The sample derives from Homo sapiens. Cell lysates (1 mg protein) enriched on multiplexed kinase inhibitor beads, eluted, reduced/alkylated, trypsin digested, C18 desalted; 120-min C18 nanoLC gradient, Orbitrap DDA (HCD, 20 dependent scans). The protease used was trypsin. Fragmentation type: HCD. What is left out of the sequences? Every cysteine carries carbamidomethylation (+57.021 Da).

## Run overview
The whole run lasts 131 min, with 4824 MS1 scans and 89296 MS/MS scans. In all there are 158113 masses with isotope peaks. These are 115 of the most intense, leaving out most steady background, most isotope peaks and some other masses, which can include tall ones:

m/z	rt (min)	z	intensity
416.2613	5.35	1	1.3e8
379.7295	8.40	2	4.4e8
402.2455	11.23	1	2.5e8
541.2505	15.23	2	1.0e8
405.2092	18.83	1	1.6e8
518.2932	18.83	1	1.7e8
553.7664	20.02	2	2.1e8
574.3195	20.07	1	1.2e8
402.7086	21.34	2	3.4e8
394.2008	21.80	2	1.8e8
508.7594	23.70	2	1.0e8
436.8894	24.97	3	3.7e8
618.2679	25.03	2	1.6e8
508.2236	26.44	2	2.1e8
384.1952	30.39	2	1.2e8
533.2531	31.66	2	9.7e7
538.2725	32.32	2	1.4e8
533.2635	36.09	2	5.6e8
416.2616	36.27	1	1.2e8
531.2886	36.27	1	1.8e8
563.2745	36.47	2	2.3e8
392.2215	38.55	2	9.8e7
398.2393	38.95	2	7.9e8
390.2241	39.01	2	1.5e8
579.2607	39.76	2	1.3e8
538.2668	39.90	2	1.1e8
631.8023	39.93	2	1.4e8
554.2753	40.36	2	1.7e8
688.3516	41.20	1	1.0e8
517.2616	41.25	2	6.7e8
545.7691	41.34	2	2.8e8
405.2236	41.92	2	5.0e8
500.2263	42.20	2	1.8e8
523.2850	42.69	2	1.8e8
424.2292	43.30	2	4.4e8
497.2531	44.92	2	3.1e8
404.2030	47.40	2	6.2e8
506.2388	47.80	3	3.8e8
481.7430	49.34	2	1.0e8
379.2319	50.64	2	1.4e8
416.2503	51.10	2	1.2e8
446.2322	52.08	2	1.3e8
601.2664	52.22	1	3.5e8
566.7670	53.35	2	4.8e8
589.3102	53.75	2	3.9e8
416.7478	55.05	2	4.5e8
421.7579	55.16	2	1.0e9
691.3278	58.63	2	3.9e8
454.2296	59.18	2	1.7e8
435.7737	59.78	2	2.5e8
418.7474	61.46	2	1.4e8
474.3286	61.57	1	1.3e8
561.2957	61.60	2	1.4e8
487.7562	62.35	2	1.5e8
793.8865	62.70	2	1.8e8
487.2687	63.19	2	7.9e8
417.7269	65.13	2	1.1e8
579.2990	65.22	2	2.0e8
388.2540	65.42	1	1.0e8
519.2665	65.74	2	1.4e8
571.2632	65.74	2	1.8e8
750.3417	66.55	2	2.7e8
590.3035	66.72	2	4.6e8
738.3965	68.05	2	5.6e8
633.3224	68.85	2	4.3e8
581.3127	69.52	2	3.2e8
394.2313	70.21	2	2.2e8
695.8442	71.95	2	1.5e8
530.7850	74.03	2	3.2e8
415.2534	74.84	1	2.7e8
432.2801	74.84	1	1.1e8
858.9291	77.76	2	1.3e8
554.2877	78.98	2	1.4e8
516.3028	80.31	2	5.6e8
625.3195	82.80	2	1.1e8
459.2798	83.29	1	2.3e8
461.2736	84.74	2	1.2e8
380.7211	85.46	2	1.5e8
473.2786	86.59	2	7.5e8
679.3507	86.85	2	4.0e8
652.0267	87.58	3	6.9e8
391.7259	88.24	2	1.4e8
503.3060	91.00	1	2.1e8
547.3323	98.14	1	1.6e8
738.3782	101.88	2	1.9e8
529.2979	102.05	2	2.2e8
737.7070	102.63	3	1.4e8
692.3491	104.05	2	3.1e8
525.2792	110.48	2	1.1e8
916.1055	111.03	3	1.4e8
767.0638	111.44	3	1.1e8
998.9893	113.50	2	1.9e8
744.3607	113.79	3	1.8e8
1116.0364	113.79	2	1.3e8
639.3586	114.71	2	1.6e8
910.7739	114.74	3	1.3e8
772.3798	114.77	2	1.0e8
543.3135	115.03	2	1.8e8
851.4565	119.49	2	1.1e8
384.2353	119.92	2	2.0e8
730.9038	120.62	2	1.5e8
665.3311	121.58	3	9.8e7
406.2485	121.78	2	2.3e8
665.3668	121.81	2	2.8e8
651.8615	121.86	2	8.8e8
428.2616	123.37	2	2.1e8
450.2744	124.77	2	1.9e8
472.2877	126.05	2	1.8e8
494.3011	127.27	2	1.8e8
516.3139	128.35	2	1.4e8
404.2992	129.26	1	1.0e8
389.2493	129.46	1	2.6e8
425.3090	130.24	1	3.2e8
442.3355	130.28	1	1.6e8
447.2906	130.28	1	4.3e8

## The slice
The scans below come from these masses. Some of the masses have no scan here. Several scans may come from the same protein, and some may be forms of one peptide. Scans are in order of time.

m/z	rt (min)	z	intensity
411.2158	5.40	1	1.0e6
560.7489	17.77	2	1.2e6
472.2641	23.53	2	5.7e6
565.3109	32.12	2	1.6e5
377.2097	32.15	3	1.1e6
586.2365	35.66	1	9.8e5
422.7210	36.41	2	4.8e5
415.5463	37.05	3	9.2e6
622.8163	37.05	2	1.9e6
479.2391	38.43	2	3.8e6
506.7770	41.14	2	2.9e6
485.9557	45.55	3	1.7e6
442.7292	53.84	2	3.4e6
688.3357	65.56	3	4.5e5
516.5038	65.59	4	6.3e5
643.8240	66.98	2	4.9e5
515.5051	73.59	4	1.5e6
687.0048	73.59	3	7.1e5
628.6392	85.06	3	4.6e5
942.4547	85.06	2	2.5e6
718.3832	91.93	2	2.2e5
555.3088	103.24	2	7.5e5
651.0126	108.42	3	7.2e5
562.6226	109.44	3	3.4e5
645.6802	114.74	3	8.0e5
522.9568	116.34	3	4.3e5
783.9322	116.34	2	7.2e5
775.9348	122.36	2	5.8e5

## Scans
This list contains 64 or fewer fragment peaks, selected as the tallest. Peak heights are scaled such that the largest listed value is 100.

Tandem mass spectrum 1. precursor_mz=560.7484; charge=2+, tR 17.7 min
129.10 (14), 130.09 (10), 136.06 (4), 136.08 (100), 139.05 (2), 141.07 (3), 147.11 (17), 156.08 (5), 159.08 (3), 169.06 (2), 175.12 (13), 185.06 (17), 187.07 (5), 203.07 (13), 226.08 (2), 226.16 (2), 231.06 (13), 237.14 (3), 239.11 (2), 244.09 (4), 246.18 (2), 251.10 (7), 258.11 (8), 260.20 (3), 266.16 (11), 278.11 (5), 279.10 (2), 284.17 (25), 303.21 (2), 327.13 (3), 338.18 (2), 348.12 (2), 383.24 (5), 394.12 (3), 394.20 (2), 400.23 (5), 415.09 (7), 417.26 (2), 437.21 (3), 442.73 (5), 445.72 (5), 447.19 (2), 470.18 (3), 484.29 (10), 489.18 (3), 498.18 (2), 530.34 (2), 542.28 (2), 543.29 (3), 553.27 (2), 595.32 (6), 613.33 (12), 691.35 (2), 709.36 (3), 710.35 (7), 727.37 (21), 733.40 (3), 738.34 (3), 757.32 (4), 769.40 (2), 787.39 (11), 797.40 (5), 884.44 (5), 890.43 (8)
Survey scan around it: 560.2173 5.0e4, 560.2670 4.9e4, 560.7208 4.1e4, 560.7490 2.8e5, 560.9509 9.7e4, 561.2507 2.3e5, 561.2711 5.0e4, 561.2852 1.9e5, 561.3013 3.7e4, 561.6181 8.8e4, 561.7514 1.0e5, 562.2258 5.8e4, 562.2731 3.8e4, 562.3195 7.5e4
ID: DDYNETVHK - very high, 99%
Assigned peaks: y1-H2O 129.10; y1-NH3 130.09; immonium Y 136.08; y1 147.11; a2 203.07; internal-NE-H2O 226.08; b2 231.06; internal-VH 237.14; internal-NE 244.09; internal-DY-CO 251.10; y2-H2O 266.16; internal-YN 278.11; internal-DY 279.10; y2 284.17; internal-TVH 338.18; y3 383.24; b3 394.12; y7-NH3++ 437.21; y7++ 445.72; y4 484.29; y5-H2O 595.32; y5 613.33; y6-H2O 709.36; y6-NH3 710.35; y6 727.37; y7 890.43

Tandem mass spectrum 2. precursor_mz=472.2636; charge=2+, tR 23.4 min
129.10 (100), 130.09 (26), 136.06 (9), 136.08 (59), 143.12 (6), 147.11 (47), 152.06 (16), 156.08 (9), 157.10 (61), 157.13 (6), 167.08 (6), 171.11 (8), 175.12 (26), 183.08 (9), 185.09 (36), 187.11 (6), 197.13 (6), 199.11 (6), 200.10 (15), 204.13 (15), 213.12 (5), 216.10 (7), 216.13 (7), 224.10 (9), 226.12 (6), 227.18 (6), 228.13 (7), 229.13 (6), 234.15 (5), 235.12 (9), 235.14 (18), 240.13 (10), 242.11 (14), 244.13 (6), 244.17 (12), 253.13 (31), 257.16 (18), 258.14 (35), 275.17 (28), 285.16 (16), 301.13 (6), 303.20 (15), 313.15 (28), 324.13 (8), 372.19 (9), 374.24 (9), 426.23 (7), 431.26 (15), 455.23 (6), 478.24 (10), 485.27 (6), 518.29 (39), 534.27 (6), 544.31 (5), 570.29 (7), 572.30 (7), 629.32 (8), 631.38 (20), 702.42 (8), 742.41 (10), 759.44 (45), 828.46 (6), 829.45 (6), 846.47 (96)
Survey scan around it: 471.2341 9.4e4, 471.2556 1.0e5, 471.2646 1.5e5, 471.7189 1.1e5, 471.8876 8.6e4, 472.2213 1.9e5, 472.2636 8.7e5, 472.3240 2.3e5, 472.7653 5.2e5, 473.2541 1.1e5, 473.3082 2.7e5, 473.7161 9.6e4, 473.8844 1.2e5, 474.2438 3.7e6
ID: PSGAISGVQK - very high, 99%
Assigned peaks: y1-H2O 129.10; y1-NH3 130.09; y1 147.11; a2 157.10; b2-H2O 167.08; b2 185.09; internal-SGA 216.10; b3-H2O 224.10; internal-SGV-H2O 226.12; internal-VQ 228.13; b3 242.11; internal-SGV 244.13; y2-H2O 257.16; y2-NH3 258.14; y2 275.17; a4 285.16; b4 313.15; internal-SGVQ 372.19; y3 374.24; b5 426.23; y4 431.26; y5 518.29; b7 570.29; y6 631.38; y7 702.42; y8-NH3 742.41; y8 759.44; y9-H2O 828.46; y9 846.47

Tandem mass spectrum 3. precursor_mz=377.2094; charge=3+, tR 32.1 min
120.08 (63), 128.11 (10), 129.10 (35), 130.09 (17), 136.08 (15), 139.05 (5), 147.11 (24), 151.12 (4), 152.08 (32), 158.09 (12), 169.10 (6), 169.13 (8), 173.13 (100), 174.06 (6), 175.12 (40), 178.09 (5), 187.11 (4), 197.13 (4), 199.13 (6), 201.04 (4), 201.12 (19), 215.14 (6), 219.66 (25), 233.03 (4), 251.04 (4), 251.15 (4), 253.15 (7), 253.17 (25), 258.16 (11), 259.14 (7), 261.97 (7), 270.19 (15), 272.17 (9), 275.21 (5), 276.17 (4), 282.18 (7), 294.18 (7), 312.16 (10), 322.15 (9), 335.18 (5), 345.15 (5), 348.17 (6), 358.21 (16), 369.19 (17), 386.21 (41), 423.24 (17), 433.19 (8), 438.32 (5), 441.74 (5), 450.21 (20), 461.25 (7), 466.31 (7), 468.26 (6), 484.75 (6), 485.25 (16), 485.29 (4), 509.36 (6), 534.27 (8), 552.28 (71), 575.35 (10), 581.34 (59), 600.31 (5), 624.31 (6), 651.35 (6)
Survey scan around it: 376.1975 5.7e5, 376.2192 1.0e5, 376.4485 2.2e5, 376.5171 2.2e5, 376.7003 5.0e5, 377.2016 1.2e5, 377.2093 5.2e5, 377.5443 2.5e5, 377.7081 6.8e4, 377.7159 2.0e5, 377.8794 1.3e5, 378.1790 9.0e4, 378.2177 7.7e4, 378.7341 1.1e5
ID: LRPVDVQM(ox)R - very high, 99%
Assigned peaks: y1-NH3 158.09; y1 175.12; b2-NH3 253.17; y2-CH4SO 258.16; b2 270.19; internal-PVD 312.16; y2 322.15; y3-CH4SO 386.21; y3-NH3 433.19; a4 438.32; y3 450.21; b4 466.31; internal-RPVD 468.26; y4-CH4SO 485.29; b5 581.34; y5-CH4SO 600.31

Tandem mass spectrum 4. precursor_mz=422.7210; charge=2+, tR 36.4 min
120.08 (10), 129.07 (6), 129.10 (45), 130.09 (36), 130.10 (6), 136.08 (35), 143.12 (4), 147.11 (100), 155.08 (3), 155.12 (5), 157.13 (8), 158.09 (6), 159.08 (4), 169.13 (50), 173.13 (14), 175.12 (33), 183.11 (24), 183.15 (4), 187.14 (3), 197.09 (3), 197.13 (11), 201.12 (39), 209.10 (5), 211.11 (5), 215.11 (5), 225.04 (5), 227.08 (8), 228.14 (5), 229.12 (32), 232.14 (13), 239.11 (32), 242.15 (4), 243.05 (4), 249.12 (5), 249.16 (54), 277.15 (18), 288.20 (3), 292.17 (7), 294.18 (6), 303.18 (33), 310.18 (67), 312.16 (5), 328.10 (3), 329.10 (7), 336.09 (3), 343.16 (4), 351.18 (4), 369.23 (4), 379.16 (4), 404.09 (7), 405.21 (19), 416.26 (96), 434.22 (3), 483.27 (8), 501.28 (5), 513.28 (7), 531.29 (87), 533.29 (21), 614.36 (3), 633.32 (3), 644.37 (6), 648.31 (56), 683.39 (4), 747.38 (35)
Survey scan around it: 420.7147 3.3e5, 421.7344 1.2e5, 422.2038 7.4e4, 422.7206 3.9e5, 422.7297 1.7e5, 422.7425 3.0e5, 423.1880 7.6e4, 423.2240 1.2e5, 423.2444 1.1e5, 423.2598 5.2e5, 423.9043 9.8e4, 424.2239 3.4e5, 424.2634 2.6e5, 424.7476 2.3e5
ID: PVDVQMR - high, 95%
Assigned peaks: y1-NH3 158.09; a2 169.13; y1 175.12; b2 197.13; b3 312.16; y3 434.22; y4 533.29; y5 648.31; y6 747.38

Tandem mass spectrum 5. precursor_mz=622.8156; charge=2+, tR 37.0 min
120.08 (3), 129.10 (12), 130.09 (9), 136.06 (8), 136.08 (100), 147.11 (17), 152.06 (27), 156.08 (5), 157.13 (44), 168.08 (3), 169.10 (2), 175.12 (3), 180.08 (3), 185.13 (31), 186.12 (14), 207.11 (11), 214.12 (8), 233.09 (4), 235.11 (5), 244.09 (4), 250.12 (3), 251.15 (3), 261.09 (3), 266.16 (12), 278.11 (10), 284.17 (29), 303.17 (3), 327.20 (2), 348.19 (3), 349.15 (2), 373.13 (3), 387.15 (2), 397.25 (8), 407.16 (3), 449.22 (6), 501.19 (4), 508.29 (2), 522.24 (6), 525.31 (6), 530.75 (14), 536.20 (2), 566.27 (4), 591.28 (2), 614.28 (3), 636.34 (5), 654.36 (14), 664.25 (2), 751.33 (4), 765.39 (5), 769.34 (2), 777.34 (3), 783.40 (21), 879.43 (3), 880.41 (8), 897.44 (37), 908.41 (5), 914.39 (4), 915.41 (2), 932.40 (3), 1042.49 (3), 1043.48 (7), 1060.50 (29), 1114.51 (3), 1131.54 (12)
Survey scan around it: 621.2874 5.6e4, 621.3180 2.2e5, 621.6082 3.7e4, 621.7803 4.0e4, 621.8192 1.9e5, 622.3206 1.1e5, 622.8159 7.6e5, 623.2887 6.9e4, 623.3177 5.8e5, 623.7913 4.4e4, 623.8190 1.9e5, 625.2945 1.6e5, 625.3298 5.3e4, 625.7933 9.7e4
ID: LAYNEEQIHK - very high, 99%
Assigned peaks: y1-H2O 129.10; y1-NH3 130.09; immonium Y 136.08; y1 147.11; a2 157.13; b2 185.13; internal-AY-CO 207.11; internal-AY 235.11; internal-NE 244.09; internal-YN-CO 250.12; internal-IH 251.15; y2-H2O 266.16; internal-YN 278.11; y2 284.17; b3 348.19; internal-AYN 349.15; internal-NEE 373.13; internal-EEQ 387.15; y3 397.25; internal-YNE 407.16; y7++ 449.22; internal-NEEQ 501.19; y4-NH3 508.29; y8-NH3++ 522.24; y4 525.31; y8++ 530.75; internal-YNEE 536.20; y9++ 566.27; b5 591.28; y5-H2O 636.34; y5 654.36; y6-H2O 765.39; y6 783.40; y7-H2O 879.43; y7-NH3 880.41; y7 897.44; y8-H2O 1042.49; y8-NH3 1043.48; y8 1060.50; y9-NH3 1114.51; y9 1131.54

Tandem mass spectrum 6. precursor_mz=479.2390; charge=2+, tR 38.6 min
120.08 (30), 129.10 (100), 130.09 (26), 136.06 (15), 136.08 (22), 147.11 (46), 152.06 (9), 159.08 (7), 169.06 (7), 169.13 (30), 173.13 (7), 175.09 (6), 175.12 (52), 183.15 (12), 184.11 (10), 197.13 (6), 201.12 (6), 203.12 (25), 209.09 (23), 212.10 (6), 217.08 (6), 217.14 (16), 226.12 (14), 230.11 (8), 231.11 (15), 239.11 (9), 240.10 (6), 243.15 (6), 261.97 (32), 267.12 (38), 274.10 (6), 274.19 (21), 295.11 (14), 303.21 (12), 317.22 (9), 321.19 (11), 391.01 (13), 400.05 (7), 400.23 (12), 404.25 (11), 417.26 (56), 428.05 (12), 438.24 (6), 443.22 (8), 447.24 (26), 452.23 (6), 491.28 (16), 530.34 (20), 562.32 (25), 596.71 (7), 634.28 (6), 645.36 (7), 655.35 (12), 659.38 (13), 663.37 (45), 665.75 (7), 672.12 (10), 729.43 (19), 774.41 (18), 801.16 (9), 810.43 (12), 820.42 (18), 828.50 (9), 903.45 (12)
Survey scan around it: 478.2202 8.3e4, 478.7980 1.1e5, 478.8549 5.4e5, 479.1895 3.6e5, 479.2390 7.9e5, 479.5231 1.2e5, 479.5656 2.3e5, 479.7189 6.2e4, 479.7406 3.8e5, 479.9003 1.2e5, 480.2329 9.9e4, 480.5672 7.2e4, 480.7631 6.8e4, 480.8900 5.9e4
ID: M(ox)FTASSGIK - very high, 99%
Assigned peaks: immonium F 120.08; y1-H2O 129.10; y1-NH3 130.09; y1 147.11; b2-CH4SO 231.11; a2 267.12; b2 295.11; y3 317.22; y4 404.25; parent-CH4SO++ 447.24; y5 491.28; y6 562.32; b7-CH4SO 634.28; y7-H2O 645.36; y7 663.37; y8 810.43

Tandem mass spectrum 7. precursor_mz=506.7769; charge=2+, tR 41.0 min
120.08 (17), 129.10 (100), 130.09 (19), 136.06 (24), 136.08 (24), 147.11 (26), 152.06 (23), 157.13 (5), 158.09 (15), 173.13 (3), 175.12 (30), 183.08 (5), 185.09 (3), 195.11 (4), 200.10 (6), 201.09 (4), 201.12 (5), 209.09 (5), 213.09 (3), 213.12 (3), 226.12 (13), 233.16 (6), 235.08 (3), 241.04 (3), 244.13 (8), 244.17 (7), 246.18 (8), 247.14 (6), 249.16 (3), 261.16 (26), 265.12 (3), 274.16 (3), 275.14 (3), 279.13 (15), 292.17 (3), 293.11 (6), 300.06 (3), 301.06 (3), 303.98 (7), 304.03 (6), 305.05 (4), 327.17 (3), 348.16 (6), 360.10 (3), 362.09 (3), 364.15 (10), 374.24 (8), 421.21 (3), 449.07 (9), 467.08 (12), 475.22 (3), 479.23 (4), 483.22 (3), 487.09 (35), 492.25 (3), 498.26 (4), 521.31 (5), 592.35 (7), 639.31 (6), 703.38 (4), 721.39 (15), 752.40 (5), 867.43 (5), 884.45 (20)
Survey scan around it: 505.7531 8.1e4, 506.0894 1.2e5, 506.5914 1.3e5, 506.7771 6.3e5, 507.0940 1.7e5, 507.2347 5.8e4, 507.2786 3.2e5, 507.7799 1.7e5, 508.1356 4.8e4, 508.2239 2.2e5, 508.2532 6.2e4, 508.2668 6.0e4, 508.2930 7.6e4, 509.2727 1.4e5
ID: KYEAFLNK - very high, 99%
Assigned peaks: immonium F 120.08; y1-H2O 129.10; y1-NH3 130.09; immonium Y 136.08; y1 147.11; y2-NH3 244.13; y2 261.16; b2-H2O 274.16; b2-NH3 275.14; b2 292.17; internal-EAF 348.16; internal-YEA 364.15; y3 374.24; b3 421.21; b4-NH3 475.22; b4 492.25; parent-NH3++ 498.26; y4 521.31; y5 592.35; b5 639.31; y6-H2O 703.38; y6 721.39; b6 752.40; y7-NH3 867.43; y7 884.45

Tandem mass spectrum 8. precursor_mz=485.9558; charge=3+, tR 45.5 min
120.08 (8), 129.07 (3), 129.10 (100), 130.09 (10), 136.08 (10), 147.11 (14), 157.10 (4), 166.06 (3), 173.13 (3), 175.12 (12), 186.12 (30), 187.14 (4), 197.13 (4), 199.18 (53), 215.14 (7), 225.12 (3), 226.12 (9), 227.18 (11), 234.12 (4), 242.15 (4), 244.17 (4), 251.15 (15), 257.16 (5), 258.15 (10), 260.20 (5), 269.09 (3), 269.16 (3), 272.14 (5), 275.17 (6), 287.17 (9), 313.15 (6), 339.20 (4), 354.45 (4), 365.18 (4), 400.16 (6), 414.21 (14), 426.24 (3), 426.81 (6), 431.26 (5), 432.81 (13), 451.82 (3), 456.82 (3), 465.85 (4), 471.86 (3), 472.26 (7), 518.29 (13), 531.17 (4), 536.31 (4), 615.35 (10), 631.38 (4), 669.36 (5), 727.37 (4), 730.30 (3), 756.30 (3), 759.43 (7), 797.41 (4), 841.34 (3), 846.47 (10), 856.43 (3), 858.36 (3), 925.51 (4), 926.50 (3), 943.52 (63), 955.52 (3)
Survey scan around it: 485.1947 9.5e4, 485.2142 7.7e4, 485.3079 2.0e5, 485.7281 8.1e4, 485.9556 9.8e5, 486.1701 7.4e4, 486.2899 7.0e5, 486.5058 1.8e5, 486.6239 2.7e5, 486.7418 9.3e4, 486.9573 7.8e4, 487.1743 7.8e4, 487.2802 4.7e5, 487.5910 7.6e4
Compared with scan 2, this peptide measures about 512.33 Da heavier. Recurring here: scan 2's y1, y2, y4, y5, y6, y8 and y9.
ID: IITGKPSGAISGVQK - very high, 99%
Assigned peaks: y1-H2O 129.10; y1-NH3 130.09; y1 147.11; a2 199.18; b2 227.18; internal-GAI 242.15; y2-H2O 257.16; y2-NH3 258.15; internal-TGK-H2O 269.16; y2 275.17; internal-TGK 287.17; internal-PSGA 313.15; internal-PSGAI 426.24; y4 431.26; y10++ 472.26; y5 518.29; y11++ 536.31; y13++ 615.35; y6 631.38; y8 759.43; y9 846.47; y10-H2O 925.51; y10-NH3 926.50; y10 943.52

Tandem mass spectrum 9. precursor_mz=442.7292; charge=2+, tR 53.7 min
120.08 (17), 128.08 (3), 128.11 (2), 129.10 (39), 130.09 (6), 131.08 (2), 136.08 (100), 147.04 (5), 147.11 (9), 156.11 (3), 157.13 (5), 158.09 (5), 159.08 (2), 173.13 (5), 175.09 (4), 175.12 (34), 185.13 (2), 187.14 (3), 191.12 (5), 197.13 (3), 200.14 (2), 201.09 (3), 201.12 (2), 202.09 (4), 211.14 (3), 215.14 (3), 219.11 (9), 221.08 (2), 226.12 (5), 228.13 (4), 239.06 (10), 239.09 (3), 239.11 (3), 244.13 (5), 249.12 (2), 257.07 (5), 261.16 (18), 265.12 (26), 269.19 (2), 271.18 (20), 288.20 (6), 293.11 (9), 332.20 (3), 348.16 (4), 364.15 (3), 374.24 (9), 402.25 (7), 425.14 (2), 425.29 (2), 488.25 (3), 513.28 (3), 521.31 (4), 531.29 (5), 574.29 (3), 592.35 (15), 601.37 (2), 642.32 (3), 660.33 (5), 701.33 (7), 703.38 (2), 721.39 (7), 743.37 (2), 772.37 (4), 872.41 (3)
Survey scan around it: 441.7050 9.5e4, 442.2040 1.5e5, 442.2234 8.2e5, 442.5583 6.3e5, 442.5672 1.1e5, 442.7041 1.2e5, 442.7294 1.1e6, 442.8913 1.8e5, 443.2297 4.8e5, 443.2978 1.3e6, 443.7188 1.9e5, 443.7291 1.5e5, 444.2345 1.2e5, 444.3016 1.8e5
Relative to scan 7, the neutral mass is about 128.10 Da lighter. Shared peaks include scan 7's y1, y2, y3, y4, y5 and y6. Moved by the same mass: that scan's b3 to 293.11 (b2 here), b4 to 364.15 (b3 here).
ID: YEAFLNK - very high, 99%
Assigned peaks: immonium F 120.08; y1-H2O 129.10; y1-NH3 130.09; immonium Y 136.08; y1 147.11; internal-AF-CO 191.12; internal-LN-CO 200.14; internal-EA 201.09; internal-AF 219.11; internal-LN 228.13; y2-NH3 244.13; y2 261.16; a2 265.12; b2 293.11; internal-AFL 332.20; internal-EAF 348.16; b3 364.15; y3 374.24; y4 521.31; y5 592.35; y6-H2O 703.38; y6 721.39

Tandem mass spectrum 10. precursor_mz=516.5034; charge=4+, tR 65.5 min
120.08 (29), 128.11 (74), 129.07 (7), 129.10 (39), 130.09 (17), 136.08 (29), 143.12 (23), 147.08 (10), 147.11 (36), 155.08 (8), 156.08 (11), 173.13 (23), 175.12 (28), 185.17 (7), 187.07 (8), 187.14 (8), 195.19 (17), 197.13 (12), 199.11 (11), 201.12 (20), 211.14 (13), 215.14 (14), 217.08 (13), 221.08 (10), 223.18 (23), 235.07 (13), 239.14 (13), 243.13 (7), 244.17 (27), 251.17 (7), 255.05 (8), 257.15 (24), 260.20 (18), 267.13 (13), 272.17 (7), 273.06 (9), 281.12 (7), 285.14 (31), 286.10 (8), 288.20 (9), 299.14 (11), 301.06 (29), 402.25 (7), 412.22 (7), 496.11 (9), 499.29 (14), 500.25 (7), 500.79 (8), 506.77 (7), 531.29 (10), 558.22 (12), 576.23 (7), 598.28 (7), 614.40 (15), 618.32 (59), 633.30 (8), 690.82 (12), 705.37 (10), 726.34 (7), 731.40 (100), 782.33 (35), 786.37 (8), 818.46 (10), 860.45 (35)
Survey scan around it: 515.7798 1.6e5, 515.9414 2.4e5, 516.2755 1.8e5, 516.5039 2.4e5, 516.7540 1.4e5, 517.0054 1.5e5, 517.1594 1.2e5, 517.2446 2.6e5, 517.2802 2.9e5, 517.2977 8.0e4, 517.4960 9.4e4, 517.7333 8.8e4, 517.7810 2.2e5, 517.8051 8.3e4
ID: LSPGGSLADAW(kyn)AHQEGTHPK - very low, 35%
Assigned peaks: y1-H2O 129.10; y1-NH3 130.09; y1 147.11; a2 173.13; b2 201.12; y2 244.17; b5 412.22; y11++ 633.30; y12++ 690.82; y13++ 726.34

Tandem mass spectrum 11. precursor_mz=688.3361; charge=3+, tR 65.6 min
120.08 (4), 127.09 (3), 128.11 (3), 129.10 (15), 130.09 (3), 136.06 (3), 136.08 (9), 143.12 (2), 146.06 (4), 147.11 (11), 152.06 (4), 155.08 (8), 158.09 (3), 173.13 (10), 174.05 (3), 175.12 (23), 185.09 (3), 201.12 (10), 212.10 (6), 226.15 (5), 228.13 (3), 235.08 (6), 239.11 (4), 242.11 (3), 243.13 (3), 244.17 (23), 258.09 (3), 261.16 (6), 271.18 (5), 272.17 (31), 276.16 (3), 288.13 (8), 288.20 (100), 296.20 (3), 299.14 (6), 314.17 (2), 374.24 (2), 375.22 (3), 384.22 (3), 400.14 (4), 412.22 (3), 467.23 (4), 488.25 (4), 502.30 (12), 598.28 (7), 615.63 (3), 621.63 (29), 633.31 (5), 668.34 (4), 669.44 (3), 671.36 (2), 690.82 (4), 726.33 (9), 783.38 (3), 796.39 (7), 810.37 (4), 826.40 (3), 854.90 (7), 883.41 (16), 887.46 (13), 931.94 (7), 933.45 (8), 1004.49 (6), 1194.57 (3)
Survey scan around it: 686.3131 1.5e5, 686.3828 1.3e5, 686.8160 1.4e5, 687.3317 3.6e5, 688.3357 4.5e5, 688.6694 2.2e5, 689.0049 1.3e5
ID: LSPGGSLADAW(kyn)AHQEGTHPK - high, 90%
Assigned peaks: y1-H2O 129.10; y1-NH3 130.09; y1 147.11; a2 173.13; b2 201.12; internal-PGG 212.10; y2-H2O 226.15; internal-SPG 242.11; y2 244.17; internal-SPGG 299.14; a5 384.22; b5 412.22; y8++ 467.23; y18+++ 621.63; y11++ 633.31; y6 668.34; y12++ 690.82; y13++ 726.33; y7 796.39; y15++ 826.40; y16++ 854.90; y17++ 883.41; y18++ 931.94; y8 933.45; y9 1004.49; y10 1194.57

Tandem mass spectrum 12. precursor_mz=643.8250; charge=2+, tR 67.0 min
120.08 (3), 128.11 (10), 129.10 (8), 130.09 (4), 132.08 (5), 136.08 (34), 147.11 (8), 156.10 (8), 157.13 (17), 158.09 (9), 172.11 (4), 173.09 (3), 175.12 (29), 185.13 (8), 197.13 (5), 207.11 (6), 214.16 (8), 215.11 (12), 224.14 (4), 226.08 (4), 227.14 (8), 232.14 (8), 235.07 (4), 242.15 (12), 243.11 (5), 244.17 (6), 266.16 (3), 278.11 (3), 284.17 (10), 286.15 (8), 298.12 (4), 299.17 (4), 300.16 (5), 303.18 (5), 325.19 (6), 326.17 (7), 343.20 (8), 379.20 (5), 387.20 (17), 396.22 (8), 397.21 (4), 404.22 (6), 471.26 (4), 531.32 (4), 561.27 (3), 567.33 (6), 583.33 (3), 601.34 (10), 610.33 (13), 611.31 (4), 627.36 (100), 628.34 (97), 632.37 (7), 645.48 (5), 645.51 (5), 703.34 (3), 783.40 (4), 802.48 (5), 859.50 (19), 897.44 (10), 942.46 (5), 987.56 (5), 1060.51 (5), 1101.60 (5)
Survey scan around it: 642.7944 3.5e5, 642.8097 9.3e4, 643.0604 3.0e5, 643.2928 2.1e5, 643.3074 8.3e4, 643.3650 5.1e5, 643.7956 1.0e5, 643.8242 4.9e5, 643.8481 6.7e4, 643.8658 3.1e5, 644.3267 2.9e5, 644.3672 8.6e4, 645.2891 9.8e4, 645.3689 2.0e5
Against scan 5, the neutral mass is about 42.02 Da heavier. Shared peaks include that scan's y1, y2, y6, y7 and y8. Moved by the same mass: that scan's b2 to 227.14.
ID: (ac)-LAYNEEQIHK - moderate, 70%
Assigned peaks: a1 128.11; y1-H2O 129.10; y1-NH3 130.09; immonium Y 136.08; y1 147.11; b1 156.10; b2 227.14; y2-H2O 266.16; y2 284.17; y6 783.40; y7 897.44; y8 1060.51

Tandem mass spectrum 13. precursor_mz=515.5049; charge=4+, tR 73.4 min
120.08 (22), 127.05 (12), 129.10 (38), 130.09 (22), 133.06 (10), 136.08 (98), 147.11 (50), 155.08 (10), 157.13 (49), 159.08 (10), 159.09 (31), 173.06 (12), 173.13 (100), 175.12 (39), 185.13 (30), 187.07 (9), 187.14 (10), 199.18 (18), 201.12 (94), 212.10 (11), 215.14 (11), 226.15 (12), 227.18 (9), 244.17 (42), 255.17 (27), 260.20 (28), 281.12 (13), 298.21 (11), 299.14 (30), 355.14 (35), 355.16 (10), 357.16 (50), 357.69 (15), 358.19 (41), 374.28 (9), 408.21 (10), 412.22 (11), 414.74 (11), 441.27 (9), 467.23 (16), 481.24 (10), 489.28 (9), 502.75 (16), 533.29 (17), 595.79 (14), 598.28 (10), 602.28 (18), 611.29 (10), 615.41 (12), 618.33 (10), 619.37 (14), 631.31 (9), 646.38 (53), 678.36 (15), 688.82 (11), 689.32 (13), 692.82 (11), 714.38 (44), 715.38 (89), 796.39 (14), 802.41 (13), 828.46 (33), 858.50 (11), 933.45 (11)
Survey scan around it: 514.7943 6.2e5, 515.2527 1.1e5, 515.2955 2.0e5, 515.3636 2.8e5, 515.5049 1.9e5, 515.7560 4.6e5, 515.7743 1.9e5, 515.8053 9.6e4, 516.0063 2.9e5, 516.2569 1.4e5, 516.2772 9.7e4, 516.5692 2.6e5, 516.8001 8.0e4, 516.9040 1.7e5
Compared with scan 11, this peptide measures about 4.00 Da lighter. Shared peaks include scan 11's b2, b5, y1, y2, y7, y8 and y8++. Moved by the same mass, divided by the ion's charge: scan 11's y11++ to 631.31, y12++ to 688.82.
ID: LSPGGSLADAWAHQEGTHPK - very high, 99%
Assigned peaks: y1-H2O 129.10; y1-NH3 130.09; y1 147.11; immonium W 159.09; a2 173.13; b2 201.12; internal-PGG 212.10; y2-H2O 226.15; y2 244.17; internal-SPGG 299.14; b5 412.22; y8++ 467.23; b6-H2O 481.24; y9++ 502.75; y10++ 595.79; y11++ 631.31; y12++ 688.82; y12++ 13C 689.32; y7 796.39; y8 933.45

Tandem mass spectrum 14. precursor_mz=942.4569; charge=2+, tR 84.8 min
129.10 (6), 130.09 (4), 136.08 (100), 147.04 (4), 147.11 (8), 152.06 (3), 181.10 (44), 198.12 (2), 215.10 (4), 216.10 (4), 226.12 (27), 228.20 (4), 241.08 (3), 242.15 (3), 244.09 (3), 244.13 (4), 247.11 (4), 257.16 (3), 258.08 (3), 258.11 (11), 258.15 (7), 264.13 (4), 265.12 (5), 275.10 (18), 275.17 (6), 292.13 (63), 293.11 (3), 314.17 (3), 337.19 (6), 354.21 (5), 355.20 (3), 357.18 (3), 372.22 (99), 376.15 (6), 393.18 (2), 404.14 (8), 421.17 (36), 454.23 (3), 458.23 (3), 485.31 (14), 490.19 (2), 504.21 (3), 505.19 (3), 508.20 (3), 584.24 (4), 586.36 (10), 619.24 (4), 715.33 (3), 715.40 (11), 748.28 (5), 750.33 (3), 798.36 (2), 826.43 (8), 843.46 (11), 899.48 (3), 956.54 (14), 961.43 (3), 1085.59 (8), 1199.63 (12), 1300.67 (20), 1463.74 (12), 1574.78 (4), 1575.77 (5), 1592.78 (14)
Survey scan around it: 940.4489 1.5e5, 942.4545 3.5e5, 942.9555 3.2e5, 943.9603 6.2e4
ID: YQEYTNELQETLPQK - very high, 99%
Assigned peaks: y1-H2O 129.10; y1-NH3 130.09; immonium Y 136.08; y1 147.11; internal-PQ-CO 198.12; internal-TN 216.10; internal-PQ 226.12; internal-LQ 242.15; internal-NE 244.09; internal-YT-H2O 247.11; y2-H2O 257.16; internal-QE 258.11; y2-NH3 258.15; a2 264.13; internal-YT 265.12; b2-NH3 275.10; y2 275.17; b2 292.13; internal-EY 293.11; y3-H2O 354.21; y3-NH3 355.20; internal-NEL 357.18; y3 372.22; a3 393.18; b3-NH3 404.14; b3 421.17; internal-TNEL 458.23; y4 485.31; internal-EYTN 508.20; b4 584.24; y5 586.36; y6 715.40; y7-NH3 826.43; y7 843.46; y8 956.54; y9 1085.59; y10 1199.63; y11 1300.67; y12 1463.74; y13-H2O 1574.78; y13-H2O 13C 1575.77; y13 1592.78

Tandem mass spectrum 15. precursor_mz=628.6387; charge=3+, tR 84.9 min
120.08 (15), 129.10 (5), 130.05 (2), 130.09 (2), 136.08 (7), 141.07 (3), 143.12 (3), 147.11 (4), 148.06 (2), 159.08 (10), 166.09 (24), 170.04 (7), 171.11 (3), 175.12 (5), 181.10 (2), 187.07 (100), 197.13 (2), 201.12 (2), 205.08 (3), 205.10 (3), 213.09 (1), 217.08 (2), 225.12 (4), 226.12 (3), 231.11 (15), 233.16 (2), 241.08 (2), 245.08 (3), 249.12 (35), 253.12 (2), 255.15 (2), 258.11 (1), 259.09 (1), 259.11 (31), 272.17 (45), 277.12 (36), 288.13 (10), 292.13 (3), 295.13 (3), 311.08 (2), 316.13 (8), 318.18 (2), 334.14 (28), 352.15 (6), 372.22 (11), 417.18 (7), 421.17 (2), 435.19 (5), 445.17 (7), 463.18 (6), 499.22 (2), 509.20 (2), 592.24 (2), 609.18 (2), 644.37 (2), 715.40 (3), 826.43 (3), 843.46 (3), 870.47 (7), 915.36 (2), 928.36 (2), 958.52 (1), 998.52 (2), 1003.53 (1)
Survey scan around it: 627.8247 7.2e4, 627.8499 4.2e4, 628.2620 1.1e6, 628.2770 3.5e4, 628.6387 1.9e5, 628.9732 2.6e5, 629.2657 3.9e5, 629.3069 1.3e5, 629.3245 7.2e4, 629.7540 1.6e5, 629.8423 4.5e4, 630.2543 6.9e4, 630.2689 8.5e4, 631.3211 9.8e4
The same neutral mass as scan 14, in a different charge state and at about the same time. The peaks in common include that scan's b2, b3, y1, y3, y6 and y7.
ID: YQEYTNELQETLPQK - high, 90%
Assigned peaks: y1-H2O 129.10; y1-NH3 130.09; immonium Y 136.08; y1 147.11; b2 292.13; y3 372.22; b3 421.17; y6 715.40; y7-NH3 826.43; y7 843.46; b7 928.36

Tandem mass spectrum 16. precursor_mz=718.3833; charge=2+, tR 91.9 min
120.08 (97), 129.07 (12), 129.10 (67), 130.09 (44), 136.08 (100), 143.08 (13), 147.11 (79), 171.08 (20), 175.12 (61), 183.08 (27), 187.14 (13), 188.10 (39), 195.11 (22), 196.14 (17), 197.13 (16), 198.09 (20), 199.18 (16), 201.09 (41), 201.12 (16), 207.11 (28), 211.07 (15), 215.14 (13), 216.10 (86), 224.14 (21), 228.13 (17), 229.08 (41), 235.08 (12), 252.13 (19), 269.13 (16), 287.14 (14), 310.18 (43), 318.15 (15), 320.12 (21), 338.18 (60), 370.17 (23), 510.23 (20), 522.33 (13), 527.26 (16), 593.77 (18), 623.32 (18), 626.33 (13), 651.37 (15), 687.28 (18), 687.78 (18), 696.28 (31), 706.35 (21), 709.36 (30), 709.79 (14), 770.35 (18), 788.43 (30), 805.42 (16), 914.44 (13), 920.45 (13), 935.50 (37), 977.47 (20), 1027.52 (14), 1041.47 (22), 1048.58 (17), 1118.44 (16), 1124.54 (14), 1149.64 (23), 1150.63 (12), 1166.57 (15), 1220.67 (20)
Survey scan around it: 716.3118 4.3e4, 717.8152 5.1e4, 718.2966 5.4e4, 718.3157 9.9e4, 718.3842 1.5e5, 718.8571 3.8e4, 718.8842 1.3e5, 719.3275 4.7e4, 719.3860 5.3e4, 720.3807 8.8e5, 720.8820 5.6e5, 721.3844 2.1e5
ID: NTATIFHELVYK - very high, 99%
Assigned peaks: immonium F 120.08; y1-H2O 129.10; y1-NH3 130.09; immonium Y 136.08; y1 147.11; internal-TI-CO 187.14; a2 188.10; internal-TI-H2O 197.13; b2-H2O 198.09; internal-TI 215.14; b2 216.10; b3-H2O 269.13; b3 287.14; y2 310.18; b4-H2O 370.17; y4 522.33; internal-IFHE 527.26; y5 651.37; y6 788.43; b8 914.44; y7 935.50; b9 1027.52; y8 1048.58; y10 1220.67

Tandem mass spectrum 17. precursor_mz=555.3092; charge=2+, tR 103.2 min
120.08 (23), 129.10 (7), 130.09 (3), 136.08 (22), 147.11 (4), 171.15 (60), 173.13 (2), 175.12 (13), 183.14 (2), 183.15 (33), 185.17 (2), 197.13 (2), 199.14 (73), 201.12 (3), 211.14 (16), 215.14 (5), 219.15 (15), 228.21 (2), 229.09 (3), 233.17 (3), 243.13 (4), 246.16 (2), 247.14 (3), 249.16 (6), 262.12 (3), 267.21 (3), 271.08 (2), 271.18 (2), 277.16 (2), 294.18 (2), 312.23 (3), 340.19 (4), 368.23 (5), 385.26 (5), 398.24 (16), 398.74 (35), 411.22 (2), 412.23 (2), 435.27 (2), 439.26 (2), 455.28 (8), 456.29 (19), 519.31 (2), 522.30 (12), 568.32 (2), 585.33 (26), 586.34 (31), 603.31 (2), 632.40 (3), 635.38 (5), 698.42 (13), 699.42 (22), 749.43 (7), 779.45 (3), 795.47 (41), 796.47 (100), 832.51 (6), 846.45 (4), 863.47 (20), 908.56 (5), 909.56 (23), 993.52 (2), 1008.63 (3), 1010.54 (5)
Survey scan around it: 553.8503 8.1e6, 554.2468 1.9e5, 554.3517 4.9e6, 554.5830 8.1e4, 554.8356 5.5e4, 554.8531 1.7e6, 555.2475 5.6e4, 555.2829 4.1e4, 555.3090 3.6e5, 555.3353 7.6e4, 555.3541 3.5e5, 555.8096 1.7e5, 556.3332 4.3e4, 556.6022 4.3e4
ID: VFNNISFLR - high, 90%
Assigned peaks: immonium F 120.08; y1 175.12; a2 219.15; b2 247.14; y2-NH3 271.18; y3 435.27; y4 522.30; y5 635.38; y6 749.43; y7-NH3 846.45; y7 863.47; y8-NH3 993.52; y8 1010.54

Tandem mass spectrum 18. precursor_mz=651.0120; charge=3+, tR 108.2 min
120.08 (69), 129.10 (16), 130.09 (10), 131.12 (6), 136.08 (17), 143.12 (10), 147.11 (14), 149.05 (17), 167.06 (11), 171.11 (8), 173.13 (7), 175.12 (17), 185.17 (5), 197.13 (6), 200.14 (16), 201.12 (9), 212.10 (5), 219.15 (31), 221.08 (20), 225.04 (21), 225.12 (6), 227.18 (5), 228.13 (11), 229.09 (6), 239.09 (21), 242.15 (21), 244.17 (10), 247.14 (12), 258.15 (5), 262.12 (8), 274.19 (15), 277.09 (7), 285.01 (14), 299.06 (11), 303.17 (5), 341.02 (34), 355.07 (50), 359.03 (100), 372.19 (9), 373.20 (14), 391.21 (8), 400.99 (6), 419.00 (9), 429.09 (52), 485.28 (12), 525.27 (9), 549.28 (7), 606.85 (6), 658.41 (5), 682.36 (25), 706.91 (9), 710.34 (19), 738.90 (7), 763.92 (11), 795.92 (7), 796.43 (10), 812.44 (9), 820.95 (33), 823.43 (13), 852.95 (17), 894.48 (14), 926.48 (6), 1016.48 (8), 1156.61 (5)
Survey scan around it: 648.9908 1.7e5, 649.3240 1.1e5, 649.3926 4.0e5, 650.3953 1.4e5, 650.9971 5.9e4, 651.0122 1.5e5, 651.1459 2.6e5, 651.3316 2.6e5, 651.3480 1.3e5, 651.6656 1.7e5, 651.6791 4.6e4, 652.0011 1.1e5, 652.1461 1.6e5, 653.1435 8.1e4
ID: VFNNISFLRPVDVQM(ox)R - high, 90%
Assigned peaks: immonium F 120.08; y1 175.12; a2 219.15; b2 247.14; y4-CH4SO 485.28; y4 549.28; y11++ 682.36; y12-CH4SO++ 706.91; y12++ 738.90; y13-CH4SO++ 763.92; y13++ 795.92; y7-CH4SO 796.43; y14-CH4SO++ 820.95; y14++ 852.95; y15-CH4SO++ 894.48; y15++ 926.48
Likely also present: LQLQQEM(ox)ELLNAYQSK [z=3] - y1 147.11; b2 242.15; y4 525.27; y6 710.34; y7 823.43; b8 1016.48

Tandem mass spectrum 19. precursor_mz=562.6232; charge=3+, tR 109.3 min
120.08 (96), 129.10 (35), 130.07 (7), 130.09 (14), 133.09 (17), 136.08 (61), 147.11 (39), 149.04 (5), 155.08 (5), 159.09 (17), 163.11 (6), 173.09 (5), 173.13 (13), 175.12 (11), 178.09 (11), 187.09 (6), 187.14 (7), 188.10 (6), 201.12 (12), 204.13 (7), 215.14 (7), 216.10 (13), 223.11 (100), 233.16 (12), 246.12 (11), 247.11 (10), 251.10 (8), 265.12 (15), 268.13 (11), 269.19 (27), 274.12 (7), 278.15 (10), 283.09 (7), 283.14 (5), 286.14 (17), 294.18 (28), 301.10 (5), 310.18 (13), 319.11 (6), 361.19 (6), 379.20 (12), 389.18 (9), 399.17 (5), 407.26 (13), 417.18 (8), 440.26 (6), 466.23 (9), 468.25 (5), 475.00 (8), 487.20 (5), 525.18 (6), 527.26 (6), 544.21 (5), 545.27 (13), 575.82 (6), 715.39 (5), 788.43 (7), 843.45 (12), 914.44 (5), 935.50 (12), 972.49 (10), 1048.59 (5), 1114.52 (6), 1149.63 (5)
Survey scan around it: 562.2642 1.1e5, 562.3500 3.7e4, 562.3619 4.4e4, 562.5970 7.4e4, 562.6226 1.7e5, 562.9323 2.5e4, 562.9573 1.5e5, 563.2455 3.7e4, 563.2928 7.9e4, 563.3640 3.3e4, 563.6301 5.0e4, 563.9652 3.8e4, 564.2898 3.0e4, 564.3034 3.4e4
Against scan 16, the neutral mass is about 250.10 Da heavier. Shared peaks include scan 16's y1, y2, y6, y7 and y8.
ID: SYNTATIFHELVYK - very high, 99%
Assigned peaks: immonium F 120.08; y1-H2O 129.10; y1-NH3 130.09; immonium Y 136.08; y1 147.11; internal-TA-H2O 155.08; internal-TA 173.09; internal-TI-CO 187.14; internal-NT-CO 188.10; internal-TI 215.14; internal-NT 216.10; a2 223.11; b2 251.10; y2 310.18; y7++ 468.25; internal-IFHE 527.26; y6 788.43; y7 935.50; y8 1048.59; y9 1149.63

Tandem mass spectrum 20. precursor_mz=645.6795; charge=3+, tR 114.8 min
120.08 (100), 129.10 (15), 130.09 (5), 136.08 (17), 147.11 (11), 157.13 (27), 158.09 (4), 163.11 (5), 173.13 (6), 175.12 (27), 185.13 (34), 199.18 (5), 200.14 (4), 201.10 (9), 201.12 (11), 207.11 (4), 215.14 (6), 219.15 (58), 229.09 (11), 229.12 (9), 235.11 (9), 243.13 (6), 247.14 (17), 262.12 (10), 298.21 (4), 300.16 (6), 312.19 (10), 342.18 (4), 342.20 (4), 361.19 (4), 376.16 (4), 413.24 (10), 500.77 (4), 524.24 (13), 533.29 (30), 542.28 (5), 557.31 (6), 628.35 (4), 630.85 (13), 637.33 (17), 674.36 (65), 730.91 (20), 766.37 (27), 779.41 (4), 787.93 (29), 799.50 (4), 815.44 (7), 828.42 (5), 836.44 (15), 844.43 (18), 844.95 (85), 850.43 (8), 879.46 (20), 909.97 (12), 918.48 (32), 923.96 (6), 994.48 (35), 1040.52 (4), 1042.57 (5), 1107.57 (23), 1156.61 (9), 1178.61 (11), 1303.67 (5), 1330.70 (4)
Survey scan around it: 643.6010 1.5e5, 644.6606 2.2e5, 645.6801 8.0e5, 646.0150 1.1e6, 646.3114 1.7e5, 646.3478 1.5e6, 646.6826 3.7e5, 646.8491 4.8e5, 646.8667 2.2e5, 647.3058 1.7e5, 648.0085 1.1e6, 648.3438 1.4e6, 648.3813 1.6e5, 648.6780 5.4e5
Relative to scan 18, the neutral mass is about 16.00 Da lighter. Shared peaks include scan 18's b2 and y1. Moved by the same mass, divided by the ion's charge: that scan's y4 to 533.29, y11++ to 674.36, y12++ to 730.91, y13++ to 787.93, y14++ to 844.95.
ID: VFNNISFLRPVDVQMR - very high, 99%
Assigned peaks: immonium F 120.08; y1-NH3 158.09; internal-IS-CO 173.13; y1 175.12; internal-NN-CO 201.10; internal-IS 201.12; internal-SF-CO 207.11; a2 219.15; internal-NN 229.09; internal-SF 235.11; b2 247.14; internal-FN 262.12; internal-NNI 342.18; b3 361.19; internal-FNN 376.16; y8++ 500.77; y4 533.29; y9++ 557.31; y10++ 630.85; y11++ 674.36; y12++ 730.91; y13-NH3++ 779.41; y13++ 787.93; b14++ 815.44; y14-NH3++ 836.44; y7 844.43; y14++ 844.95; y15-NH3++ 909.97; y15++ 918.48; y11-NH3 1330.70

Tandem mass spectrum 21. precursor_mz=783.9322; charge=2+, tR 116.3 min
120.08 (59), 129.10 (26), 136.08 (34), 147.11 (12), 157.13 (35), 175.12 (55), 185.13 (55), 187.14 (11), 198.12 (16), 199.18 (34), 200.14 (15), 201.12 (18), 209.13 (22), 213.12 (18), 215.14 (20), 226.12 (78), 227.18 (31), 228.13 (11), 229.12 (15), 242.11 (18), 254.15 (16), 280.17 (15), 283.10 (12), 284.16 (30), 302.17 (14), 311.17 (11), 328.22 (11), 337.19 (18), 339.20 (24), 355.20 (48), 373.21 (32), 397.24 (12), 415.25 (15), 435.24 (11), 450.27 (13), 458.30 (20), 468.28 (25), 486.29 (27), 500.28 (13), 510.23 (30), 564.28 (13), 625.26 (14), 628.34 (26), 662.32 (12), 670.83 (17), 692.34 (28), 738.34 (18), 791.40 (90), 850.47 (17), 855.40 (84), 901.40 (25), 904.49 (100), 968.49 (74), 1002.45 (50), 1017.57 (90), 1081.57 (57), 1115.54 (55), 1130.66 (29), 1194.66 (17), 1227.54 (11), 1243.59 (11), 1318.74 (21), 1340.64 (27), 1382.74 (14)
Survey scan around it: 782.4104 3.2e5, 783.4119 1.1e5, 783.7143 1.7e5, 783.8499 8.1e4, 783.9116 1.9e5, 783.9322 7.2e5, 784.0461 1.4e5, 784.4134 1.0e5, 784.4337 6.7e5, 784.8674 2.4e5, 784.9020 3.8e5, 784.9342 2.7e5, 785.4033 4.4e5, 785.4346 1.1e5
ID: IASTLLLYQELM(ox)R - very high, 99%
Assigned peaks: immonium Y 136.08; a2 157.13; y1 175.12; b2 185.13; b3-H2O 254.15; internal-STL-H2O 284.16; internal-STL 302.17; internal-TLL 328.22; b4-H2O 355.20; b4 373.21; internal-STLL 415.25; y3 435.24; a5 458.30; b5-H2O 468.28; b5 486.29; y4-CH4SO 500.28; y4 564.28; y5-CH4SO 628.34; y5 692.34; y6-CH4SO 791.40; y6 855.40; y7-CH4SO 904.49; y7 968.49; y8-CH4SO 1017.57; y8 1081.57; y9-CH4SO 1130.66; y9 1194.66; y11-CH4SO 1318.74; y11 1382.74

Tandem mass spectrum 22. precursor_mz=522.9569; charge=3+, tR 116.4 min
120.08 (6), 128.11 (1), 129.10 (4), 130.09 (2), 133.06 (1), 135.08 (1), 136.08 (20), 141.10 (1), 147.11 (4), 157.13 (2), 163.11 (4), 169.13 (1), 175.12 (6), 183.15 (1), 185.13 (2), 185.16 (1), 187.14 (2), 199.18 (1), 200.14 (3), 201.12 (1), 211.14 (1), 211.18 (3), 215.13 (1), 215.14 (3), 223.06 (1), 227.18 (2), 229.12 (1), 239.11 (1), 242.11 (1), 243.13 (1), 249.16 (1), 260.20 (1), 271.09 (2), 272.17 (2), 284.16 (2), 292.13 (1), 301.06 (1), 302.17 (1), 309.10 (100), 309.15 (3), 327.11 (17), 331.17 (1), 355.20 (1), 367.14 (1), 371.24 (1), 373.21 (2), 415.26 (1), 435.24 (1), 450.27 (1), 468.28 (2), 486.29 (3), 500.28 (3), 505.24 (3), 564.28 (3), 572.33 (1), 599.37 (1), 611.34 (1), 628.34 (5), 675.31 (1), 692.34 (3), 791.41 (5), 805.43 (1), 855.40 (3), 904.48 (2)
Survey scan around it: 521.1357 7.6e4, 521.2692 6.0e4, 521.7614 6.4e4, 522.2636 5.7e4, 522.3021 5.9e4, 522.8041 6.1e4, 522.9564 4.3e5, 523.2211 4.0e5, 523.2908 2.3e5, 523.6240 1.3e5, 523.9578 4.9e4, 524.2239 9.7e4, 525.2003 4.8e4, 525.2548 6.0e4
The same neutral mass as scan 21, at another charge and at about the same time. Recurring here: scan 21's b2, b4, b5, y1, y3, y4, y5 and y6.
ID: IASTLLLYQELM(ox)R - very high, 99%
Assigned peaks: immonium Y 136.08; a2 157.13; y1 175.12; b2 185.13; b4-H2O 355.20; y3-CH4SO 371.24; b4 373.21; y3 435.24; b5-H2O 468.28; b5 486.29; y4-CH4SO 500.28; y4 564.28; b6 599.37; y5-CH4SO 628.34; y5-NH3 675.31; y5 692.34; y6-CH4SO 791.41; y6 855.40; y7-CH4SO 904.48

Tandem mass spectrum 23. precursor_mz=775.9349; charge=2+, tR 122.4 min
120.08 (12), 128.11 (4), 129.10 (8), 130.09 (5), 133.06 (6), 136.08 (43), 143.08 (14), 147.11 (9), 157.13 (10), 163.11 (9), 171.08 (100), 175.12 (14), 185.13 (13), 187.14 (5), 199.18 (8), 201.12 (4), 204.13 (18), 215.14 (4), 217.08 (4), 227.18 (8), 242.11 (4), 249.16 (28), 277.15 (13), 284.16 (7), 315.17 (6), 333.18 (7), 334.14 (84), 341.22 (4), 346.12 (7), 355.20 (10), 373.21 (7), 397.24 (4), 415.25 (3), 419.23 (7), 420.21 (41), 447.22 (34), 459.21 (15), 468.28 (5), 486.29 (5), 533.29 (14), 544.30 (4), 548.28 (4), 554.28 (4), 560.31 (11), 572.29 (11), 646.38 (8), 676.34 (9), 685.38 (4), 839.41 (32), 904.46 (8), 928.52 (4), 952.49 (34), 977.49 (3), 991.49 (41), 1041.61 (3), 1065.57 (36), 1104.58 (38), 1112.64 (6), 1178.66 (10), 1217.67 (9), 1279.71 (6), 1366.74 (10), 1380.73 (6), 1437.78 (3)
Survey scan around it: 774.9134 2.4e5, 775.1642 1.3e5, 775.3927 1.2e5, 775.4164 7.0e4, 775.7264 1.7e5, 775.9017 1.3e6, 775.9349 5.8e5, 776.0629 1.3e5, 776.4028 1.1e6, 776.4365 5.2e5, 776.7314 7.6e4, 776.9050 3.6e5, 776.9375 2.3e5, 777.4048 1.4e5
Against scan 22, the neutral mass is about 15.99 Da lighter. Shared peaks include scan 22's b2, b4, b5 and y1. Shifted by that mass: scan 22's y4 to 548.28, y5 to 676.34, y6 to 839.41.
ID: IASTLLLYQELMR - very high, 99%
Assigned peaks: immonium Y 136.08; a2 157.13; y1 175.12; b2 185.13; b4-H2O 355.20; b4 373.21; internal-STLL 415.25; y6++ 420.21; b5-H2O 468.28; b5 486.29; y8++ 533.29; y4 548.28; y5 676.34; y6 839.41; y7 952.49; y8 1065.57; y9 1178.66; y10 1279.71; y11 1366.74; y12 1437.78

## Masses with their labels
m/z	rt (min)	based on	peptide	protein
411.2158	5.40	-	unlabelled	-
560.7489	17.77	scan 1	DDYNETVHK	TBK1
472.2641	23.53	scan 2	PSGAISGVQK	TBK1
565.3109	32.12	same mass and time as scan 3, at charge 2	LRPVDVQM(ox)R	TBK1
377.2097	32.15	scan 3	LRPVDVQM(ox)R	TBK1
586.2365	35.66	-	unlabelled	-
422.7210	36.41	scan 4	PVDVQMR	TBK1
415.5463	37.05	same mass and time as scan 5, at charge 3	LAYNEEQIHK	TBK1
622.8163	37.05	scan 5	LAYNEEQIHK	TBK1
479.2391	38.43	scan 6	M(ox)FTASSGIK	TBK1
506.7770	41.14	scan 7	KYEAFLNK	TBK1
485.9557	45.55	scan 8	IITGKPSGAISGVQK	TBK1
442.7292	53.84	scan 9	YEAFLNK	TBK1
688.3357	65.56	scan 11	LSPGGSLADAW(kyn)AHQEGTHPK	TBK1
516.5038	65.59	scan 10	LSPGGSLADAW(kyn)AHQEGTHPK (only a guess)	TBK1, if the peptide is right
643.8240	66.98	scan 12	(ac)-LAYNEEQIHK (uncertain)	TBK1, if the peptide is right
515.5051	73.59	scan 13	LSPGGSLADAWAHQEGTHPK	TBK1
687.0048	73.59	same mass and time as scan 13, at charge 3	LSPGGSLADAWAHQEGTHPK	TBK1
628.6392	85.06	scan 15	YQEYTNELQETLPQK	TBK1
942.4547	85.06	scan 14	YQEYTNELQETLPQK	TBK1
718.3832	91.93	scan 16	NTATIFHELVYK	TBK1
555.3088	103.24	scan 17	VFNNISFLR	TBK1
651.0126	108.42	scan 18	VFNNISFLRPVDVQM(ox)R	TBK1
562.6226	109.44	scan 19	SYNTATIFHELVYK	TBK1
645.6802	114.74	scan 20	VFNNISFLRPVDVQMR	TBK1
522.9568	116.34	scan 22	IASTLLLYQELM(ox)R	TBK1
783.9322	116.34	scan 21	IASTLLLYQELM(ox)R	TBK1
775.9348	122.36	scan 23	IASTLLLYQELMR	TBK1

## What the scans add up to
- Scans 1, 2, 3, 4, 5, 6, 7, 8, 9, 11, 13, 14, 15, 16, 17, 18, 19, 20, 21, 22 and 23: 16 peptides of Serine/threonine-protein kinase TBK1 (TBK1, Q9UHD2). These scans cover residues 39-54, 237-251, 328-341, 428-440, 452-460, 526-545, 575-584, 608-615 and 647-670 of its 729 residues. Scans 10 and 12 may belong here too.